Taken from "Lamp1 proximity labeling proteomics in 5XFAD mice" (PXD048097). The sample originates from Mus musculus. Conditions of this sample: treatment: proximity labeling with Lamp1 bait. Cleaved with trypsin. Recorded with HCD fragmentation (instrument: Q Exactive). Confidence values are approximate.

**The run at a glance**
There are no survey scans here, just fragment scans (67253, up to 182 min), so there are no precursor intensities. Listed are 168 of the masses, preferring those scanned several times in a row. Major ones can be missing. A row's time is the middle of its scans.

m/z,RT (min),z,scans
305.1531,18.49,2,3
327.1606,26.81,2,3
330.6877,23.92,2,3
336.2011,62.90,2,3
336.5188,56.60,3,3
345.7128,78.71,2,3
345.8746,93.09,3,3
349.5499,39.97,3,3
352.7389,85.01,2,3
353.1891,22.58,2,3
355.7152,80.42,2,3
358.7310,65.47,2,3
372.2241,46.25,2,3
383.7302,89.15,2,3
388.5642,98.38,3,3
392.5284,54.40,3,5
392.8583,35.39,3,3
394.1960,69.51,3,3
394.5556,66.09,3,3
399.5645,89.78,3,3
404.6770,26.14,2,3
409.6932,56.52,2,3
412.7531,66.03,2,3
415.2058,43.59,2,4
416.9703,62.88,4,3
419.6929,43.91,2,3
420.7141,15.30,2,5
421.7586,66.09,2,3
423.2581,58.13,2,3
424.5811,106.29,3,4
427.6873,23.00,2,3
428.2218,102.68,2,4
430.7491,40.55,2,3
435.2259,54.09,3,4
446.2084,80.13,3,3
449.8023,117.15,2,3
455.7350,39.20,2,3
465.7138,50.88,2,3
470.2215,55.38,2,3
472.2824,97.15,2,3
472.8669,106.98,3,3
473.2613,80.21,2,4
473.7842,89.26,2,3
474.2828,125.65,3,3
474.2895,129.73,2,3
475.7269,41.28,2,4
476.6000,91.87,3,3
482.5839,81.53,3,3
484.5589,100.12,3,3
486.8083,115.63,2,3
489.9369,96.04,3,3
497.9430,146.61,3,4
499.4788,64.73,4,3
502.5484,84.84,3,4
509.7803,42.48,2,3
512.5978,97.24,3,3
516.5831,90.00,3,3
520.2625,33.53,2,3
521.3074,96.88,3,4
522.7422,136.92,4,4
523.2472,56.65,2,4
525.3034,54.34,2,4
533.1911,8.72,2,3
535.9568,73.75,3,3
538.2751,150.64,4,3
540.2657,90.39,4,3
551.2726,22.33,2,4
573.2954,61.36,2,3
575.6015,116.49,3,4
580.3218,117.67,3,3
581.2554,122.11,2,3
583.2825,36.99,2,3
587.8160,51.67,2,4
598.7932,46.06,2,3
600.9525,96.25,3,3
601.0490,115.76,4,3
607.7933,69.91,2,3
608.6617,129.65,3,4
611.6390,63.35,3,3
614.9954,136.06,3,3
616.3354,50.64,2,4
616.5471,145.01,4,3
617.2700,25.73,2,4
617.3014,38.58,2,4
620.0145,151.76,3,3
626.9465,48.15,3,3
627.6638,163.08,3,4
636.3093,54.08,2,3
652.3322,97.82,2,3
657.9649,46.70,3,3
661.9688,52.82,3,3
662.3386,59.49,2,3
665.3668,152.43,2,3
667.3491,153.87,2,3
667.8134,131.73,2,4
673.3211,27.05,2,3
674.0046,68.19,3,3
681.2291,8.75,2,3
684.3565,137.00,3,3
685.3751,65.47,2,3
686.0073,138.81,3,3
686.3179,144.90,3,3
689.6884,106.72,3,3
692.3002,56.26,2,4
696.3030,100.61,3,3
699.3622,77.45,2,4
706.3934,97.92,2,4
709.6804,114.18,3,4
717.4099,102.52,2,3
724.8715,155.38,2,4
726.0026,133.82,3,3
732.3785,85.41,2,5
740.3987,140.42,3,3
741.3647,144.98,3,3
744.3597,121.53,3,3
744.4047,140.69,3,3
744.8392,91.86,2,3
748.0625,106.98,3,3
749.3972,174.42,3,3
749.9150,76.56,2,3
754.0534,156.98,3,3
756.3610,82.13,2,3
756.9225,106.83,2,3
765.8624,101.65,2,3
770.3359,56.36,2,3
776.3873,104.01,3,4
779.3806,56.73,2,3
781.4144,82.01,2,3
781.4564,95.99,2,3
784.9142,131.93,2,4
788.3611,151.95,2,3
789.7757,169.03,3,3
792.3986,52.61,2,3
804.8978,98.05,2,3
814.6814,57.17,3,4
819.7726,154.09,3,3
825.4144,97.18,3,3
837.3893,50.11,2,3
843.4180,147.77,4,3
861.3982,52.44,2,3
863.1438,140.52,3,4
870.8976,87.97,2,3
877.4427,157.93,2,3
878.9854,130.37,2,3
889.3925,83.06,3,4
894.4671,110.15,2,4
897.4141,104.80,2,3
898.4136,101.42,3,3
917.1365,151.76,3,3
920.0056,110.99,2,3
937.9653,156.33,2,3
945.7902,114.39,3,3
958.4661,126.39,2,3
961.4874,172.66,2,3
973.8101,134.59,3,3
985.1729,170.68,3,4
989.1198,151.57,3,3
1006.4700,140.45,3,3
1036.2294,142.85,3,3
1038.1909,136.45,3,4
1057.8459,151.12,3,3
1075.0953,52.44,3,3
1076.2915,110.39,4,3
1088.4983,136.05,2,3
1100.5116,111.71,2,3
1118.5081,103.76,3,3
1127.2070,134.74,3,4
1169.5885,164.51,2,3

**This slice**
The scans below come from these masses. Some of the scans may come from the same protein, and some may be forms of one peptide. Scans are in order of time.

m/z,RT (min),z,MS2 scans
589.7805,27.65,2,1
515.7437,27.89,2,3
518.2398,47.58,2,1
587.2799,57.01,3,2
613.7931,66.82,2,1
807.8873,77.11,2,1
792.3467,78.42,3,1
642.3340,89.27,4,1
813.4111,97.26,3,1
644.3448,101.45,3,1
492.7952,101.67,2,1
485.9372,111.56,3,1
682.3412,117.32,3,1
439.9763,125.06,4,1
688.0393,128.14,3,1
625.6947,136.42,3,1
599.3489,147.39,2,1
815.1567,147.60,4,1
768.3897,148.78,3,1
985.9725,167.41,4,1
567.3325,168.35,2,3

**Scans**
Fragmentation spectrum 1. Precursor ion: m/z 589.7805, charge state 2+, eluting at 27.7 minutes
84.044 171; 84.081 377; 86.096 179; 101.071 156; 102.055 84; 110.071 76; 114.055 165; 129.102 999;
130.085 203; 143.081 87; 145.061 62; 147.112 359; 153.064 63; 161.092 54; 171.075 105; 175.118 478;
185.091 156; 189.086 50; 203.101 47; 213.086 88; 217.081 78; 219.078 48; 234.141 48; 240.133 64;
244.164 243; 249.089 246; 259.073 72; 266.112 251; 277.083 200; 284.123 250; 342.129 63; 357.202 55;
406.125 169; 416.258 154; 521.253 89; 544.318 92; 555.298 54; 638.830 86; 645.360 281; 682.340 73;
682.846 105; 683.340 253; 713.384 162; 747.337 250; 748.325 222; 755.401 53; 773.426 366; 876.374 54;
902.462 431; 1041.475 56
What each peak is: 175.118 [y1] | 416.258 [y3] | 544.318 [y4] | 645.360 [y5] | 773.426 [y6] | 902.462 [y7] | 277.083 [b2] | 406.125 [b3] | 755.401 [y6-H2O] | 213.086 [b2-CH4SO] | 259.073 [b2-H2O] | 342.129 [b3-CH4SO] | 249.089 [a2] | 84.044 [immonium E-H2O] | 86.096 [immonium L/I] | 101.071 [immonium Q] | 102.055 [immonium E]
Candidate peptides:
- M[Oxidation]EEQTQQIR	0.90
From: Apolipoprotein E (Apoe, P08226)

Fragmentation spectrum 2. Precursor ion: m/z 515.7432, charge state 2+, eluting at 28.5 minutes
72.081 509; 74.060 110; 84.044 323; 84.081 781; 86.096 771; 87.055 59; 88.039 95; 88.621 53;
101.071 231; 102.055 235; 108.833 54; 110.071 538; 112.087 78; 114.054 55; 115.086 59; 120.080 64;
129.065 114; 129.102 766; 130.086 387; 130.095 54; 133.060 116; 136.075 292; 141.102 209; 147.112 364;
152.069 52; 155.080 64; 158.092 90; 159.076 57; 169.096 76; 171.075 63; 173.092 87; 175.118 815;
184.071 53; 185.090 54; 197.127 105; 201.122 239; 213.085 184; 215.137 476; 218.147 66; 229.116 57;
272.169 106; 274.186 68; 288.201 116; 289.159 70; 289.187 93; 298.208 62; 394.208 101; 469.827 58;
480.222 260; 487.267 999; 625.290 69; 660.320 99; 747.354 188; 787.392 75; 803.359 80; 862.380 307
What each peak is: none
Candidate peptides: no confident match

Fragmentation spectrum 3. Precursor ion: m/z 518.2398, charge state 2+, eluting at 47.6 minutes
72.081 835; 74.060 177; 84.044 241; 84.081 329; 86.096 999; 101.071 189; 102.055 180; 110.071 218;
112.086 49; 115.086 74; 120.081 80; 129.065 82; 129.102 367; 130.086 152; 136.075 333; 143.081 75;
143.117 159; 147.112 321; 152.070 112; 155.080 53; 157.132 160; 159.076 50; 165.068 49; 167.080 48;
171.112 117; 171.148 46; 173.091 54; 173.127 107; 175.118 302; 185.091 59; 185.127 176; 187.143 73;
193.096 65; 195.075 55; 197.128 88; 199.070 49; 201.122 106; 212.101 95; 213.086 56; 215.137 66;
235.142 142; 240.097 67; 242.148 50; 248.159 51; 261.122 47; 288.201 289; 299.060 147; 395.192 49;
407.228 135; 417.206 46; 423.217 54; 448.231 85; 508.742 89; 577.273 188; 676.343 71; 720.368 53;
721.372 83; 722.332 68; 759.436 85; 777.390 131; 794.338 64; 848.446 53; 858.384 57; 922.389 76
What each peak is: 175.118 [y1] | 288.201 [y2] | 794.338 [y6] | 922.389 [y8] | 171.112 [b2] | 242.148 [b3] | 143.117 [a2] | 84.044 [immonium E-H2O] | 86.096 [immonium L/I] | 102.055 [immonium E] | 112.086 [immonium R-NH3]
Candidate peptides:
- LGADM[Oxidation]EDLR	0.90
From: Apolipoprotein E (Apoe, P08226)
Apparently also in the isolation window: QETVEC[Carbamidomethyl]LR, charge 2, m/z 517.75; its peaks: 448.231 [y3] | 577.273 [y4] | 676.343 [y5] | 777.390 [y6]

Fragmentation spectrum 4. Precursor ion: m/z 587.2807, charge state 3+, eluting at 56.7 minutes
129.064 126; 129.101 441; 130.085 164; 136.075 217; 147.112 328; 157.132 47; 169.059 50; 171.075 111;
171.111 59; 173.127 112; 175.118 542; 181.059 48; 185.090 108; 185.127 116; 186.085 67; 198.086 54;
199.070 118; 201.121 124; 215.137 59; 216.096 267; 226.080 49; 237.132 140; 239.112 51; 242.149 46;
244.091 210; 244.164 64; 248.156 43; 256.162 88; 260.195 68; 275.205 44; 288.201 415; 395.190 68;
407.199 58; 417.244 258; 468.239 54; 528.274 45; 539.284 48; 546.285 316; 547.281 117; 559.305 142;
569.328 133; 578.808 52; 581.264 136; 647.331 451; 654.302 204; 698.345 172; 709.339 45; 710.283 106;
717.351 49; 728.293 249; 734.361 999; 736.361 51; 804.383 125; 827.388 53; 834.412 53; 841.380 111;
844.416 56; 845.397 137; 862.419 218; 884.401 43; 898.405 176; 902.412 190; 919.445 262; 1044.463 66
What each peak is: 175.118 [y1] | 288.201 [y2] | 417.244 [y3] | 546.285 [y4] | 647.331 [y5] | 734.361 [y6] | 862.419 [y7] | 919.445 [y8] | 709.339 [y12++] | 244.091 [b2] | 581.264 [b5] | 728.293 [b6] | 841.380 [b7] | 898.405 [b8] | 528.274 [y4-H2O] | 844.416 [y7-H2O] | 845.397 [y7-NH3] | 902.412 [y8-NH3] | 226.080 [b2-H2O] | 710.283 [b6-H2O] | 216.096 [a2] | 171.111 [int(LG)] | 186.085 [int(GQ)] | 237.132 [int(VH)] | 239.112 [int(HT)]
Candidate peptides:
- NEVHTM[Oxidation]LGQSTEEIR	0.99
From: Apolipoprotein E (Apoe, P08226)

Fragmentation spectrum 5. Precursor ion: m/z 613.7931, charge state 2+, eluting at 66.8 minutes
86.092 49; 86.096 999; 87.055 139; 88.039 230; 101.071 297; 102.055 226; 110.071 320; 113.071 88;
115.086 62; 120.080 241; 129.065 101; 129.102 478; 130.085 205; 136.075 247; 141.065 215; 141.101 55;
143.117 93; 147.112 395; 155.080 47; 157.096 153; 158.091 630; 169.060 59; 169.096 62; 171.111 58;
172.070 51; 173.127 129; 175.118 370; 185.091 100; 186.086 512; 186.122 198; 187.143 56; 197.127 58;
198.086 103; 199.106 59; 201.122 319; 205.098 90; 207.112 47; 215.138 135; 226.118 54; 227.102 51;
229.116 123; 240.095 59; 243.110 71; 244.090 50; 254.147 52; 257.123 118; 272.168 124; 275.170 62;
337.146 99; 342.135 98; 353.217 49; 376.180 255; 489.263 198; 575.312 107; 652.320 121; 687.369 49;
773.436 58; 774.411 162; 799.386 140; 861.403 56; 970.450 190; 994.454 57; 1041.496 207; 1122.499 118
What each peak is: 147.112 [y1] | 376.180 [y3] | 489.263 [y4] | 652.320 [y5] | 799.386 [y6] | 970.450 [y8] | 1041.496 [y9] | 186.086 [b2] | 257.123 [b3] | 129.102 [y1-H2O] | 130.085 [y1-NH3] | 169.060 [b2-NH3] | 240.095 [b3-NH3] | 87.055 [a1] | 158.091 [a2] | 101.071 [int(AG-CO)] | 129.065 [int(AG)] | 172.070 [int(GN)] | 86.096 [immonium L/I] | 88.039 [immonium D] | 120.080 [immonium F] | 136.075 [immonium Y]
Candidate peptides:
- NAAGNFYINDK	0.99
From: Delta-1-pyrroline-5-carboxylate dehydrogenase, mitochondrial (Aldh4a1, Q8CHT0)

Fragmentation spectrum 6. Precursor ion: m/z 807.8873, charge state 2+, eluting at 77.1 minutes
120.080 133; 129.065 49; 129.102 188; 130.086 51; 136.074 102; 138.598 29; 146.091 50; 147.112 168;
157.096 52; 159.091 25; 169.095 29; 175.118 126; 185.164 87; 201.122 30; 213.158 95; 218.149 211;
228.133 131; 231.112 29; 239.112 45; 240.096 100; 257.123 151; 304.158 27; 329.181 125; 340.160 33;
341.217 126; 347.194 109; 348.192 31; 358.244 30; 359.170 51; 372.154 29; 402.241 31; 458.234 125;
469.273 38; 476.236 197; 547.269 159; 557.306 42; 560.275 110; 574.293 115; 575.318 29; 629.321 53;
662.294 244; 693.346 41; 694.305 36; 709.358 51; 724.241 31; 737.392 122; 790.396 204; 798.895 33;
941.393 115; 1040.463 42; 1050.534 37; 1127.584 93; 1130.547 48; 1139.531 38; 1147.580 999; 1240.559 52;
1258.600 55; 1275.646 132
What each peak is: 147.112 [y1] | 218.149 [y2] | 347.194 [y3] | 476.236 [y4] | 547.269 [y5] | 662.294 [y6] | 790.396 [y7] | 941.393 [y8] | 1040.463 [y9] | 1240.559 [y11] | 157.096 [b2] | 228.133 [b3] | 575.318 [b6] | 1139.531 [b11] | 130.086 [y1-NH3] | 201.122 [y2-NH3] | 329.181 [y3-H2O] | 458.234 [b5-H2O] | 557.306 [b6-H2O] | 129.102 [a2] | 798.895 [prec-H2O++] | 129.065 [int(GA)] | 348.192 [int(FTV)] | 120.080 [immonium F]
Candidate peptides:
- VGAFTVVC[Trioxidation]KDAEEAK	0.90
From: Aspartate aminotransferase, mitochondrial (Got2, P05202)

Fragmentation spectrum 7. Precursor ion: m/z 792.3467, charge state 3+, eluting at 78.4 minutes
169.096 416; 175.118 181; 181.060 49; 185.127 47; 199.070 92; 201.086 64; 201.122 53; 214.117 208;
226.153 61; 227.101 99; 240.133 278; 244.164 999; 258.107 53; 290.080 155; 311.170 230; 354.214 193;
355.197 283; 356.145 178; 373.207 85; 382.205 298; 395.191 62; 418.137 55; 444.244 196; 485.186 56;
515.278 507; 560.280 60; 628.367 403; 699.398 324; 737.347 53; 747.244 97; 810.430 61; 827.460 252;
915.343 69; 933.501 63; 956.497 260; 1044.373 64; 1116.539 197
What each peak is: none
Candidate peptides: none found

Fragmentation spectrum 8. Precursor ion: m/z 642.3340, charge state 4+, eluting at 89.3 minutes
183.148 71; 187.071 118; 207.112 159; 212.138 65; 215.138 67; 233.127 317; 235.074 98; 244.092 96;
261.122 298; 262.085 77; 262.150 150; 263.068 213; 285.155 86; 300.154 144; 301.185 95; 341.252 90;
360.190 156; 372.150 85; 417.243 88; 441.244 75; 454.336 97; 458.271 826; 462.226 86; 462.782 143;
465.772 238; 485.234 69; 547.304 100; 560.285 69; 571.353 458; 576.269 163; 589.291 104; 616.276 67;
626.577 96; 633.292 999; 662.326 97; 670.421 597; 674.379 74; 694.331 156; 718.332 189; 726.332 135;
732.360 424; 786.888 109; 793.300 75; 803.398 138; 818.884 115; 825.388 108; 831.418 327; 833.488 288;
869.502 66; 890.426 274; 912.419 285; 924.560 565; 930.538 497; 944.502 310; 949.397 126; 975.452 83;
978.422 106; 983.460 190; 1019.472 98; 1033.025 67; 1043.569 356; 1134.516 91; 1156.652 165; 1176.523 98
What each peak is: 458.271 [y4] | 571.353 [y5] | 670.421 [y6] | 833.488 [y7] | 417.243 [y7++] | 930.538 [y8] | 465.772 [y8++] | 560.285 [b5] | 726.332 [b13++] | 818.884 [b15++] | 441.244 [y4-NH3] | 212.138 [b2-CH4SO] | 285.155 [int(NLG)] | 360.190 [int(PYV)]
Candidate peptides:
- KM[Oxidation]NLGVGAYRDDN[Deamidated]GKPYVLPSVR	0.40
From: Aspartate aminotransferase, mitochondrial (Got2, P05202), if the peptide is right

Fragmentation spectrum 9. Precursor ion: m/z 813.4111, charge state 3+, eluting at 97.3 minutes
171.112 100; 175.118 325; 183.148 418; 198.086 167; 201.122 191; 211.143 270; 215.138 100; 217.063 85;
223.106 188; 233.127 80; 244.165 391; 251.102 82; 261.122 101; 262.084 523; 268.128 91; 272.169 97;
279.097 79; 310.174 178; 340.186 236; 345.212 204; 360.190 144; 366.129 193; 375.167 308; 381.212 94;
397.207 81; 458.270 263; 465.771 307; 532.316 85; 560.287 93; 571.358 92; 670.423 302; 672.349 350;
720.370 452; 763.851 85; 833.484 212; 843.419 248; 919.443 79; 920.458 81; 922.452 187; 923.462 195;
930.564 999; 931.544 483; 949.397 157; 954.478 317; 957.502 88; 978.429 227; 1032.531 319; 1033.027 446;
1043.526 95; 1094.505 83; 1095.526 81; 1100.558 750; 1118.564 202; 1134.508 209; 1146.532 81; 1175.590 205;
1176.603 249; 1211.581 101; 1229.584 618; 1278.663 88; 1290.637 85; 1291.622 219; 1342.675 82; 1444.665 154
What each peak is: 175.118 [y1] | 458.270 [y4] | 571.358 [y5] | 670.423 [y6] | 833.484 [y7] | 465.771 [y8++] | 954.478 [y17++] | 1032.531 [y19++] | 262.084 [b2] | 375.167 [b3] | 198.086 [b2-CH4SO] | 360.190 [int(PYV)] | 1033.027 [y19++ 13C]
Candidate peptides:
- M[Oxidation]NLGVGAYRDDN[Deamidated]GKPYVLPSVR	0.40
From: Aspartate aminotransferase, mitochondrial (Got2, P05202), if the peptide is right

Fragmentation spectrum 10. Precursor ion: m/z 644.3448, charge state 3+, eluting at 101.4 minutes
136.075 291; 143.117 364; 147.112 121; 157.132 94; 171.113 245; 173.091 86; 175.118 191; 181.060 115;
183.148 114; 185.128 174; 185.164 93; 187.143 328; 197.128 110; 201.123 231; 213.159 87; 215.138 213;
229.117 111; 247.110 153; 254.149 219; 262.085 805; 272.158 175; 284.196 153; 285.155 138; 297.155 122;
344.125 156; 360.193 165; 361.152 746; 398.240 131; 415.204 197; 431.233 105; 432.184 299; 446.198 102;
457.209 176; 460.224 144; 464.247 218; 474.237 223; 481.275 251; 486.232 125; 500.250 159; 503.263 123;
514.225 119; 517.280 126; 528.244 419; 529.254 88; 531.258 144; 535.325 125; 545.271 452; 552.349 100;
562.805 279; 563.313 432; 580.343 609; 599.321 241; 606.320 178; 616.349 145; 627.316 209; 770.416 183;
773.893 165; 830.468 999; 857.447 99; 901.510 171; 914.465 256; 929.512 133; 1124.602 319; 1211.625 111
What each peak is: 147.112 [y1] | 770.416 [y7] | 857.447 [y8] | 914.465 [y9] | 1124.602 [y11] | 562.805 [y11++] | 1211.625 [y12] | 606.320 [y12++] | 773.893 [y15++] | 171.113 [b2] | 272.158 [b3] | 201.123 [y2-NH3] | 254.149 [b3-H2O] | 143.117 [a2] | 136.075 [immonium Y]
Candidate peptides:
- GITITAYSPLGSPDRPSAK	0.99
From: aldose reductase (Akr1b10, Q8BIV6)

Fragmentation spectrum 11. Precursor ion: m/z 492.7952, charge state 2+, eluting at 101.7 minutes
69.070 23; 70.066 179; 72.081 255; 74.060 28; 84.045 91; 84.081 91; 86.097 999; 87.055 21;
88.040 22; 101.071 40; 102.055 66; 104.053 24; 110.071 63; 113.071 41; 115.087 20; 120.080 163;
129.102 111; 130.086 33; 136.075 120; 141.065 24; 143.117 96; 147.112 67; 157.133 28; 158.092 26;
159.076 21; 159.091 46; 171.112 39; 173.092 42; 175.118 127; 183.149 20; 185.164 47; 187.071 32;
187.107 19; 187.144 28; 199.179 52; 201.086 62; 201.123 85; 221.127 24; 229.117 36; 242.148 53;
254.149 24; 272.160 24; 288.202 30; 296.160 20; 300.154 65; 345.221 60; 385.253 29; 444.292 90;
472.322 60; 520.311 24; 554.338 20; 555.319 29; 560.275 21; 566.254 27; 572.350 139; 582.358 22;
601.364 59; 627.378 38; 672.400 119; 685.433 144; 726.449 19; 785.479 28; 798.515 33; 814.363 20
What each peak is: 175.118 [y1] | 288.202 [y2] | 345.221 [y3] | 444.292 [y4] | 572.350 [y5] | 685.433 [y6] | 798.515 [y7] | 187.071 [b2] | 300.154 [b3] | 158.092 [y1-NH3] | 555.319 [y5-NH3] | 159.076 [a2] | 272.160 [a3] | 143.117 [int(GL-CO)] | 171.112 [int(GL)] | 201.123 [int(DI-CO)] | 229.117 [int(DI)] | 242.148 [int(LQ)] | 72.081 [immonium V] | 84.045 [immonium Q-NH3] | 86.097 [immonium L/I] | 88.040 [immonium D] | 101.071 [immonium Q]
Candidate peptides:
- ADILQVGLR	0.99
From: Polyadenylate-binding protein-interacting protein 1 (Paip1, Q8VE62)

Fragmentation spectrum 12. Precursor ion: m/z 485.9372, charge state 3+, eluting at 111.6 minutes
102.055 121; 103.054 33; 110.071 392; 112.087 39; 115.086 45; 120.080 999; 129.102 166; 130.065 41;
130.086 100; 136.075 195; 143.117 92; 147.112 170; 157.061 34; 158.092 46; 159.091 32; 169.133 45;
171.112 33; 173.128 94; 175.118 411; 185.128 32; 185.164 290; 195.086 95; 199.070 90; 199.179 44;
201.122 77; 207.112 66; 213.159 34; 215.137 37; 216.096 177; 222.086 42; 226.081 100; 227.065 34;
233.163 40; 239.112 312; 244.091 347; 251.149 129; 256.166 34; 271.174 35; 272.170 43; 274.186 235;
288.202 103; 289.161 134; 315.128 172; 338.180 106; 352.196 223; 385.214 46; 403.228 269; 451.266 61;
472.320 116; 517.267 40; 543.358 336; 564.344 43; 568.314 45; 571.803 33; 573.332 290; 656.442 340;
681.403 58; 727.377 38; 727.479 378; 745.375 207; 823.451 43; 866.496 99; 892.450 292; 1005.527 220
What each peak is: 175.118 [y1] | 274.186 [y2] | 403.228 [y3] | 573.332 [y5] | 745.375 [y7] | 892.450 [y8] | 1005.527 [y9] | 571.803 [y10++] | 213.159 [b2] | 451.266 [b4] | 564.344 [b5] | 158.092 [y1-NH3] | 385.214 [y3-H2O] | 727.377 [y7-H2O] | 185.164 [a2] | 143.117 [int(GL-CO)] | 171.112 [int(GL)] | 173.128 [int(VT-CO)] | 201.122 [int(VT)] | 239.112 [int(TH)] | 251.149 [int(HL)] | 338.180 [int(VTH)] | 352.196 [int(THL)] | 102.055 [immonium E] | 110.071 [immonium H] | 112.087 [immonium R-NH3] | 120.080 [immonium F]
Candidate peptides:
- LVTHLFGDGLEVR	0.99
From: Phenylalanine--tRNA ligase, mitochondrial (Fars2, Q99M01)
Apparently also in the isolation window: NEALAALLR, charge 2, m/z 485.79; its peaks: 244.091 [b2] | 288.202 [y2] | 315.128 [b3] | 472.320 [y4] | 543.358 [y5] | 656.442 [y6] | 727.479 [y7]

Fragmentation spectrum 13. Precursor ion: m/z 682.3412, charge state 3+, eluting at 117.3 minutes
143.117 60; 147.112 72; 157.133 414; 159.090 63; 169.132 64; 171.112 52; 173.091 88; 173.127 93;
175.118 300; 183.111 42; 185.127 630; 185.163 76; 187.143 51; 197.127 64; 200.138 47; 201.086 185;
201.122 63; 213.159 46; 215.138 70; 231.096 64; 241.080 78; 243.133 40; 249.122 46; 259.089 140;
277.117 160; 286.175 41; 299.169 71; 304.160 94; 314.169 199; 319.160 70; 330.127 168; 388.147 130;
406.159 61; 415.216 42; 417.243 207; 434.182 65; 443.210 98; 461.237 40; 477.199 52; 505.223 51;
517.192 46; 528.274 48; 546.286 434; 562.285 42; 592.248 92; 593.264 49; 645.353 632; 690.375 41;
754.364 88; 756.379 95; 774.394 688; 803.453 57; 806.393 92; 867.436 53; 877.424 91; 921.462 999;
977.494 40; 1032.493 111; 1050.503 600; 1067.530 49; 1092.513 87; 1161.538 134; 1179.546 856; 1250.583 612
What each peak is: none
Candidate peptides: unassigned
Seems to contain ions of: IAEEFEVELER, charge 2, m/z 682.34; its peaks: 175.118 [y1] | 185.127 [b2] | 304.160 [y2] | 314.169 [b3] | 417.243 [y3] | 546.286 [y4] | 645.353 [y5] | 774.394 [y6] | 921.462 [y7] | 1050.503 [y8] | 1179.546 [y9] | 1250.583 [y10]

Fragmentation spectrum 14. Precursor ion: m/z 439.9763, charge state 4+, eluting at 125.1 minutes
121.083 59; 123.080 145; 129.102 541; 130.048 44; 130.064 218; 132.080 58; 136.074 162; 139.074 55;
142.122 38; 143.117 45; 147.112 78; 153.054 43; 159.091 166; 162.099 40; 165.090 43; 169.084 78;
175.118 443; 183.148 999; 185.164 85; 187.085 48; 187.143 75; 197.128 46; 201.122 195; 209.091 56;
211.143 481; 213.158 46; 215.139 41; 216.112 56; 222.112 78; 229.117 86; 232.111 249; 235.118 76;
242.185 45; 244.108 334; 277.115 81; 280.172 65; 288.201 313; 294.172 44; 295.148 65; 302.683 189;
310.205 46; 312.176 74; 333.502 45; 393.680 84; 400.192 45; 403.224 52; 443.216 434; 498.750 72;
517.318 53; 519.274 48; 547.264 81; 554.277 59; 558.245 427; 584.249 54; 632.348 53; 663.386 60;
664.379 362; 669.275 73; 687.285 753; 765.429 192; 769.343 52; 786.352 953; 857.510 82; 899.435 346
What each peak is: 175.118 [y1] | 312.176 [y2] | 443.216 [y3] | 222.112 [y3++] | 558.245 [y4] | 687.285 [y5] | 786.352 [y6] | 393.680 [y6++] | 899.435 [y7] | 498.750 [y8++] | 242.185 [b2] | 632.348 [b5] | 295.148 [y2-NH3] | 669.275 [y5-H2O] | 554.277 [int(PIVED)] | 159.091 [immonium W]
Candidate peptides:
- LKGWFEPIVEDMHR	0.99
From: Apolipoprotein E (Apoe, P08226)

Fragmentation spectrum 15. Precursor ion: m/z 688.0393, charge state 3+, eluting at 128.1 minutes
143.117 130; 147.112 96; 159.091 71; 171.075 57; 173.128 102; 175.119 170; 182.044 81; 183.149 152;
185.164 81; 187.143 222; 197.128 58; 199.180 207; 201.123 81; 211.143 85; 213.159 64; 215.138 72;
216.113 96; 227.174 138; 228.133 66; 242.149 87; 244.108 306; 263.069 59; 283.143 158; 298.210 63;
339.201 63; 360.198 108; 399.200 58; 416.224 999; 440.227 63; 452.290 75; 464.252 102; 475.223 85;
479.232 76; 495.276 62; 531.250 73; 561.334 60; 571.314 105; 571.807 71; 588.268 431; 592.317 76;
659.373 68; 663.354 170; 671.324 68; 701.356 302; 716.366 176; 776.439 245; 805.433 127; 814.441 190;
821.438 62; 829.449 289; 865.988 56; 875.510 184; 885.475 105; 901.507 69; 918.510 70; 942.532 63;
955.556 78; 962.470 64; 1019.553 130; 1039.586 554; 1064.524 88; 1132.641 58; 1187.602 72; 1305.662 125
What each peak is: 175.119 [y1] | 416.224 [y4] | 531.250 [y5] | 588.268 [y6] | 701.356 [y7] | 814.441 [y8] | 885.475 [y9] | 1187.602 [y13] | 479.232 [b5] | 592.317 [b6] | 663.354 [b7] | 776.439 [b8] | 875.510 [b9] | 495.276 [b11++] | 399.200 [y4-NH3] | 298.210 [int(IAL)]
Candidate peptides:
- AGHNVIALVGGSTALLGDPSGR	0.99
From: Tyrosine--tRNA ligase, mitochondrial (Yars2, Q8BYL4)

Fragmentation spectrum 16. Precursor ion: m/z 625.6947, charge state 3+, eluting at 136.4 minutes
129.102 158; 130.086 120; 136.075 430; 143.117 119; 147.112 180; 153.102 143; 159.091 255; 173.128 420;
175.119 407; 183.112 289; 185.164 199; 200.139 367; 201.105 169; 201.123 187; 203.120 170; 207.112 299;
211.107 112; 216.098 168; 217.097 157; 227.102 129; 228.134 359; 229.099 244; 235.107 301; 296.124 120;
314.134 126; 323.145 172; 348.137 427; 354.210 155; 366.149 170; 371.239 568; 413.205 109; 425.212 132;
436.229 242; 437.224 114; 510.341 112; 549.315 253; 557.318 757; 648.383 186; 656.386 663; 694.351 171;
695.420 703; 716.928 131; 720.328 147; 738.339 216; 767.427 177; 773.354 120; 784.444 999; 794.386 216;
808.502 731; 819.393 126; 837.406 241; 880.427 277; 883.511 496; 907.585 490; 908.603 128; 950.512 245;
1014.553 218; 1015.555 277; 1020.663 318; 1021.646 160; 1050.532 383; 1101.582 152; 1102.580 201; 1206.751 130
What each peak is: 147.112 [y1] | 510.341 [y4] | 695.420 [y6] | 808.502 [y7] | 1020.663 [y9] | 1206.751 [y11] | 716.928 [y13++] | 228.134 [b2] | 129.102 [y1-H2O] | 130.086 [y1-NH3] | 211.107 [b2-NH3] | 425.212 [b4-H2O] | 738.339 [b7-H2O] | 837.406 [b8-H2O] | 1050.532 [b10-NH3] | 200.139 [a2] | 296.124 [int(PES-H2O)] | 314.134 [int(PES)] | 323.145 [int(GQH)] | 413.205 [int(PESV)] | 436.229 [int(IGQH)]
Candidate peptides:
- QVTNPESVLVIGQHILK	0.99
From: Tyrosine--tRNA ligase, mitochondrial (Yars2, Q8BYL4)
Apparently also in the isolation window: FSMVQVWPVR, charge 2, m/z 624.83; its peaks: 175.119 [y1] | 235.107 [b2] | 366.149 [b3] | 371.239 [y3] | 557.318 [y4] | 656.386 [y5] | 784.444 [y6] | 883.511 [y7] | 1014.553 [y8] | 1101.582 [y9]

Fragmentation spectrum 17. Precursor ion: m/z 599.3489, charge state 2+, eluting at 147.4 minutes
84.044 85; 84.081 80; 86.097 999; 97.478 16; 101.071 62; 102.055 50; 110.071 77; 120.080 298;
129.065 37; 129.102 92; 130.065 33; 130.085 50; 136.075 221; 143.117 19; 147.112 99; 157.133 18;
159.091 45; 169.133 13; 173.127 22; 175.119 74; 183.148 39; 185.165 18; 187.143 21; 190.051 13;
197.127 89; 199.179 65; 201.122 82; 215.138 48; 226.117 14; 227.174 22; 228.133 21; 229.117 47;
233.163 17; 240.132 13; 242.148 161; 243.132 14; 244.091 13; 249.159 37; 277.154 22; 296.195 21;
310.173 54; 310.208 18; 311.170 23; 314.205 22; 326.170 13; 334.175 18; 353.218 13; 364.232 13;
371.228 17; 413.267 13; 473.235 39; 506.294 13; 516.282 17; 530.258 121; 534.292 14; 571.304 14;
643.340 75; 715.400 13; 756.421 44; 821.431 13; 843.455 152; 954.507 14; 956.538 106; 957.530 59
What each peak is: 147.112 [y1] | 310.173 [y2] | 473.235 [y3] | 530.258 [y4] | 643.340 [y5] | 756.421 [y6] | 843.455 [y7] | 956.538 [y8] | 129.065 [b2] | 242.148 [b3] | 129.102 [y1-H2O] | 130.085 [y1-NH3] | 101.071 [a2] | 173.127 [int(LS-CO)] | 199.179 [int(IL-CO)] | 201.122 [int(LS)] | 227.174 [int(IL)] | 296.195 [int(ILS-H2O)] | 314.205 [int(ILS)] | 334.175 [int(LGY)] | 371.228 [int(SLLG)] | 84.081 [immonium K-NH3] | 86.097 [immonium L/I] | 136.075 [immonium Y]
Candidate peptides:
- GAILSLLGYYK	0.99
From: Glutamate receptor 3 (Gria3, Q9Z2W9)

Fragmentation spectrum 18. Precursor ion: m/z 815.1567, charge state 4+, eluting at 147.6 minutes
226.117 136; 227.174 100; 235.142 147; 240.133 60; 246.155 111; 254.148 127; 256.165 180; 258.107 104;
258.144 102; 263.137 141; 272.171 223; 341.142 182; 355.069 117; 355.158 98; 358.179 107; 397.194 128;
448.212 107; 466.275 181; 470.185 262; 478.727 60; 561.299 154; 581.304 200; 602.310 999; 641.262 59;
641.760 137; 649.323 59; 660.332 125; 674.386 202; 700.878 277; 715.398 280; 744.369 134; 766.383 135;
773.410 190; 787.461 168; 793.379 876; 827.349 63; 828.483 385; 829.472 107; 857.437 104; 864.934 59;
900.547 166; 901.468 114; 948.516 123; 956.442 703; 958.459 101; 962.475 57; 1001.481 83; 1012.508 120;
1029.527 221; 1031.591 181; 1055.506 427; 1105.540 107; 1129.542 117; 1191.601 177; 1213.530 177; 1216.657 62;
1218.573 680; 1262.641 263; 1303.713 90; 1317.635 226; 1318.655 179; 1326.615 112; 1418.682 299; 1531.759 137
What each peak is: 466.275 [y3] | 581.304 [y4] | 793.379 [y6] | 397.194 [y6++] | 956.442 [y7] | 478.727 [y7++] | 1055.506 [y8] | 1218.573 [y9] | 1317.635 [y10] | 1418.682 [y11] | 1531.759 [y12] | 766.383 [y12++] | 341.142 [b3] | 470.185 [b4] | 827.349 [b7] | 1213.530 [b10] | 1326.615 [b11] | 962.475 [b17-NH3++] | 254.148 [int(GPV)] | 355.158 [int(PQE)] | 358.179 [int(PIM[Oxidation])]
Candidate peptides:
- DPQEPIM[Oxidation]KEEIFGPVLTVYVYPDDKYR	0.99
From: Delta-1-pyrroline-5-carboxylate dehydrogenase, mitochondrial (Aldh4a1, Q8CHT0)

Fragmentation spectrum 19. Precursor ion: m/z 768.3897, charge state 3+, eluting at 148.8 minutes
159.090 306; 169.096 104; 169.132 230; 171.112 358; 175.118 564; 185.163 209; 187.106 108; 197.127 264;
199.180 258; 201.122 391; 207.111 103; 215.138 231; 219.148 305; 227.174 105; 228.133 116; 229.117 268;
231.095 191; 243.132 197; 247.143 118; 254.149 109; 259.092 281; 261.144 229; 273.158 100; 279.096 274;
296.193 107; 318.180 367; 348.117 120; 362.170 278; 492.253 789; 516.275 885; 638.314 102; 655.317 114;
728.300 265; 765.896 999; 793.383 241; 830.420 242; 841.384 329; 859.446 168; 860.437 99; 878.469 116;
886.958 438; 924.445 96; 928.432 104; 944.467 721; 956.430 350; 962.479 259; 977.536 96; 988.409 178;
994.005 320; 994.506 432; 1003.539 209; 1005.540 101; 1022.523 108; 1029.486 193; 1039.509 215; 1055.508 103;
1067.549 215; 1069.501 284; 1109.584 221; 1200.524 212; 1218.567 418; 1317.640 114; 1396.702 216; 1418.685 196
Relative to scan 18, this peptide measures about 954.45 Da lighter. Shared peaks include that scan's y6, y7, y8, y9, y10 and y11.
What each peak is: 175.118 [y1] | 793.383 [y6] | 956.430 [y7] | 1055.508 [y8] | 1218.567 [y9] | 1317.640 [y10] | 1418.685 [y11] | 259.092 [b2] | 231.095 [a2]
Candidate peptides:
- EEIFGPVLTVYVYPDDKYR	0.90
From: Delta-1-pyrroline-5-carboxylate dehydrogenase, mitochondrial (Aldh4a1, Q8CHT0)

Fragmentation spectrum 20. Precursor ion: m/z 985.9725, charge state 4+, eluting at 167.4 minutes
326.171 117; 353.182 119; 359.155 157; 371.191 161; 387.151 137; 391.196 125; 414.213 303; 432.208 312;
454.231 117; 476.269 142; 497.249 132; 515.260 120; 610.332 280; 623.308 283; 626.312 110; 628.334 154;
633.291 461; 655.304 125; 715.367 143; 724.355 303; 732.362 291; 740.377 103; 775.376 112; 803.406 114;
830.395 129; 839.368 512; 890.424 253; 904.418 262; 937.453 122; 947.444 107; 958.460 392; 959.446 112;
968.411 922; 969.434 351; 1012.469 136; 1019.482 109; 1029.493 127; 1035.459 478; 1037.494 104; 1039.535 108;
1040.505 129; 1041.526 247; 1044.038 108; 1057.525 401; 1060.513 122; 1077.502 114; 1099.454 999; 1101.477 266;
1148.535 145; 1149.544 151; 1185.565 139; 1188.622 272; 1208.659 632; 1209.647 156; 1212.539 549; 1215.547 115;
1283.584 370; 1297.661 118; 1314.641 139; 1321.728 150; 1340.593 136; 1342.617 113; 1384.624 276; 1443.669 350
What each peak is: 476.269 [y4] | 623.308 [y5] | 724.355 [y6] | 839.368 [y7] | 968.411 [y8] | 1099.454 [y9] | 1212.539 [y10] | 1283.584 [y11] | 1384.624 [y12] | 414.213 [b3] | 515.260 [b4] | 628.334 [b5] | 715.367 [b6] | 830.395 [b7] | 958.460 [b8] | 1057.525 [b9] | 1185.565 [b10] | 1314.641 [b11] | 1443.669 [b12] | 775.376 [y7-CH4SO] | 904.418 [y8-CH4SO] | 1035.459 [y9-CH4SO] | 633.291 [y11-H2O++] | 969.434 [y17-NH3++] | 497.249 [b4-H2O] | 610.332 [b5-H2O] | 1039.535 [b9-H2O] | 1040.505 [b9-NH3] | 353.182 [int(ELQ-H2O)] | 359.155 [int(TQE)] | 371.191 [int(ELQ)] | 387.151 [int(QEE)]
Candidate peptides:
- WVQTLSDQVQEELQSSQVTQELTALMEDTM[Oxidation]TEVK	0.99
From: Apolipoprotein E (Apoe, P08226)

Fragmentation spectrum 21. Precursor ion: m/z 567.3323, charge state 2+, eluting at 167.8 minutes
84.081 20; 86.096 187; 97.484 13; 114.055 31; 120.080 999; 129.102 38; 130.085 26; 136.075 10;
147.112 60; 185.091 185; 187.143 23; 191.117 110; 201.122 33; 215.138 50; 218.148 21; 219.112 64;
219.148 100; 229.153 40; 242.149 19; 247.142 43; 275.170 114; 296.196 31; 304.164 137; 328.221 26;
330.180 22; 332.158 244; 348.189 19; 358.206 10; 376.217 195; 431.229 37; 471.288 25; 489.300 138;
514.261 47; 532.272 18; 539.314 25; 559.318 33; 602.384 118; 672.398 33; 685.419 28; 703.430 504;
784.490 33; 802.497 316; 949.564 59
What each peak is: 147.112 [y1] | 218.148 [y2] | 275.170 [y3] | 376.217 [y4] | 489.300 [y5] | 602.384 [y6] | 703.430 [y7] | 802.497 [y8] | 949.564 [y9] | 114.055 [b1] | 185.091 [b2] | 332.158 [b3] | 431.229 [b4] | 532.272 [b5] | 129.102 [y1-H2O] | 130.085 [y1-NH3] | 201.122 [y2-NH3] | 358.206 [y4-H2O] | 471.288 [y5-H2O] | 685.419 [y7-H2O] | 784.490 [y8-H2O] | 514.261 [b5-H2O] | 304.164 [a3] | 187.143 [int(TL-CO)] | 191.117 [int(AF-CO)] | 215.138 [int(TL)] | 219.112 [int(AF)] | 219.148 [int(FV-CO)] | 247.142 [int(FV)] | 328.221 [int(TLL)] | 330.180 [int(FVT-H2O)] | 348.189 [int(FVT)] | 84.081 [immonium K-NH3] | 86.096 [immonium L/I] | 120.080 [immonium F]
Candidate peptides:
- [Acetyl]-AAFVTLLTGAK	0.99
From: aldose reductase (Akr1b10, Q8BIV6)

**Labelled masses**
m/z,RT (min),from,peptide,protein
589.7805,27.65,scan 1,M[Oxidation]EEQTQQIR,Apoe
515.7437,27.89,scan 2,no label,-
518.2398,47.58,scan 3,LGADM[Oxidation]EDLR,Apoe
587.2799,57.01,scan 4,NEVHTM[Oxidation]LGQSTEEIR,Apoe
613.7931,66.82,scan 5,NAAGNFYINDK,Aldh4a1
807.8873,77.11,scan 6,VGAFTVVC[Trioxidation]KDAEEAK,Got2
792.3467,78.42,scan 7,no label,-
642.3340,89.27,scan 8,KM[Oxidation]NLGVGAYRDDN[Deamidated]GKPYVLPSVR (only a guess),"Got2, if the peptide is right"
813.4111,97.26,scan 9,M[Oxidation]NLGVGAYRDDN[Deamidated]GKPYVLPSVR (only a guess),"Got2, if the peptide is right"
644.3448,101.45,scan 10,GITITAYSPLGSPDRPSAK,Akr1b10
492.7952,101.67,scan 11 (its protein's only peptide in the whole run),ADILQVGLR,Paip1 (rests on one peptide)
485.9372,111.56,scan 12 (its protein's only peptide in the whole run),LVTHLFGDGLEVR,Fars2 (rests on one peptide)
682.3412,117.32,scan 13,no label,-
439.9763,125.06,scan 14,LKGWFEPIVEDMHR,Apoe
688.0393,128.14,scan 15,AGHNVIALVGGSTALLGDPSGR,Yars2
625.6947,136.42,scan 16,QVTNPESVLVIGQHILK,Yars2
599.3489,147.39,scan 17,GAILSLLGYYK,Gria3
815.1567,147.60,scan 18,DPQEPIM[Oxidation]KEEIFGPVLTVYVYPDDKYR,Aldh4a1
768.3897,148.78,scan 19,EEIFGPVLTVYVYPDDKYR,Aldh4a1
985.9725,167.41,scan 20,WVQTLSDQVQEELQSSQVTQELTALMEDTM[Oxidation]TEVK,Apoe
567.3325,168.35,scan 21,[Acetyl]-AAFVTLLTGAK,Akr1b10

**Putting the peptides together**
- Scans 1, 3, 4, 14 and 20: 5 peptides of Apolipoprotein E (Apoe, P08226). These scans cover residues 49-82, 114-122, 130-144, 253-261 and 271-284 of its 311 residues.
- Scans 5, 18 and 19: 3 peptides of Delta-1-pyrroline-5-carboxylate dehydrogenase, mitochondrial (Aldh4a1, Q8CHT0). These scans cover residues 437-463 and 498-508 of its 562 residues.
- Scans 10 and 21: 2 peptides of aldose reductase (Akr1b10, Q8BIV6). These scans cover residues 2-12 and 204-222 of its 316 residues.
- Scans 15 and 16: 2 peptides of Tyrosine--tRNA ligase, mitochondrial (Yars2, Q8BYL4). These scans cover residues 99-120 and 435-451 of its 472 residues.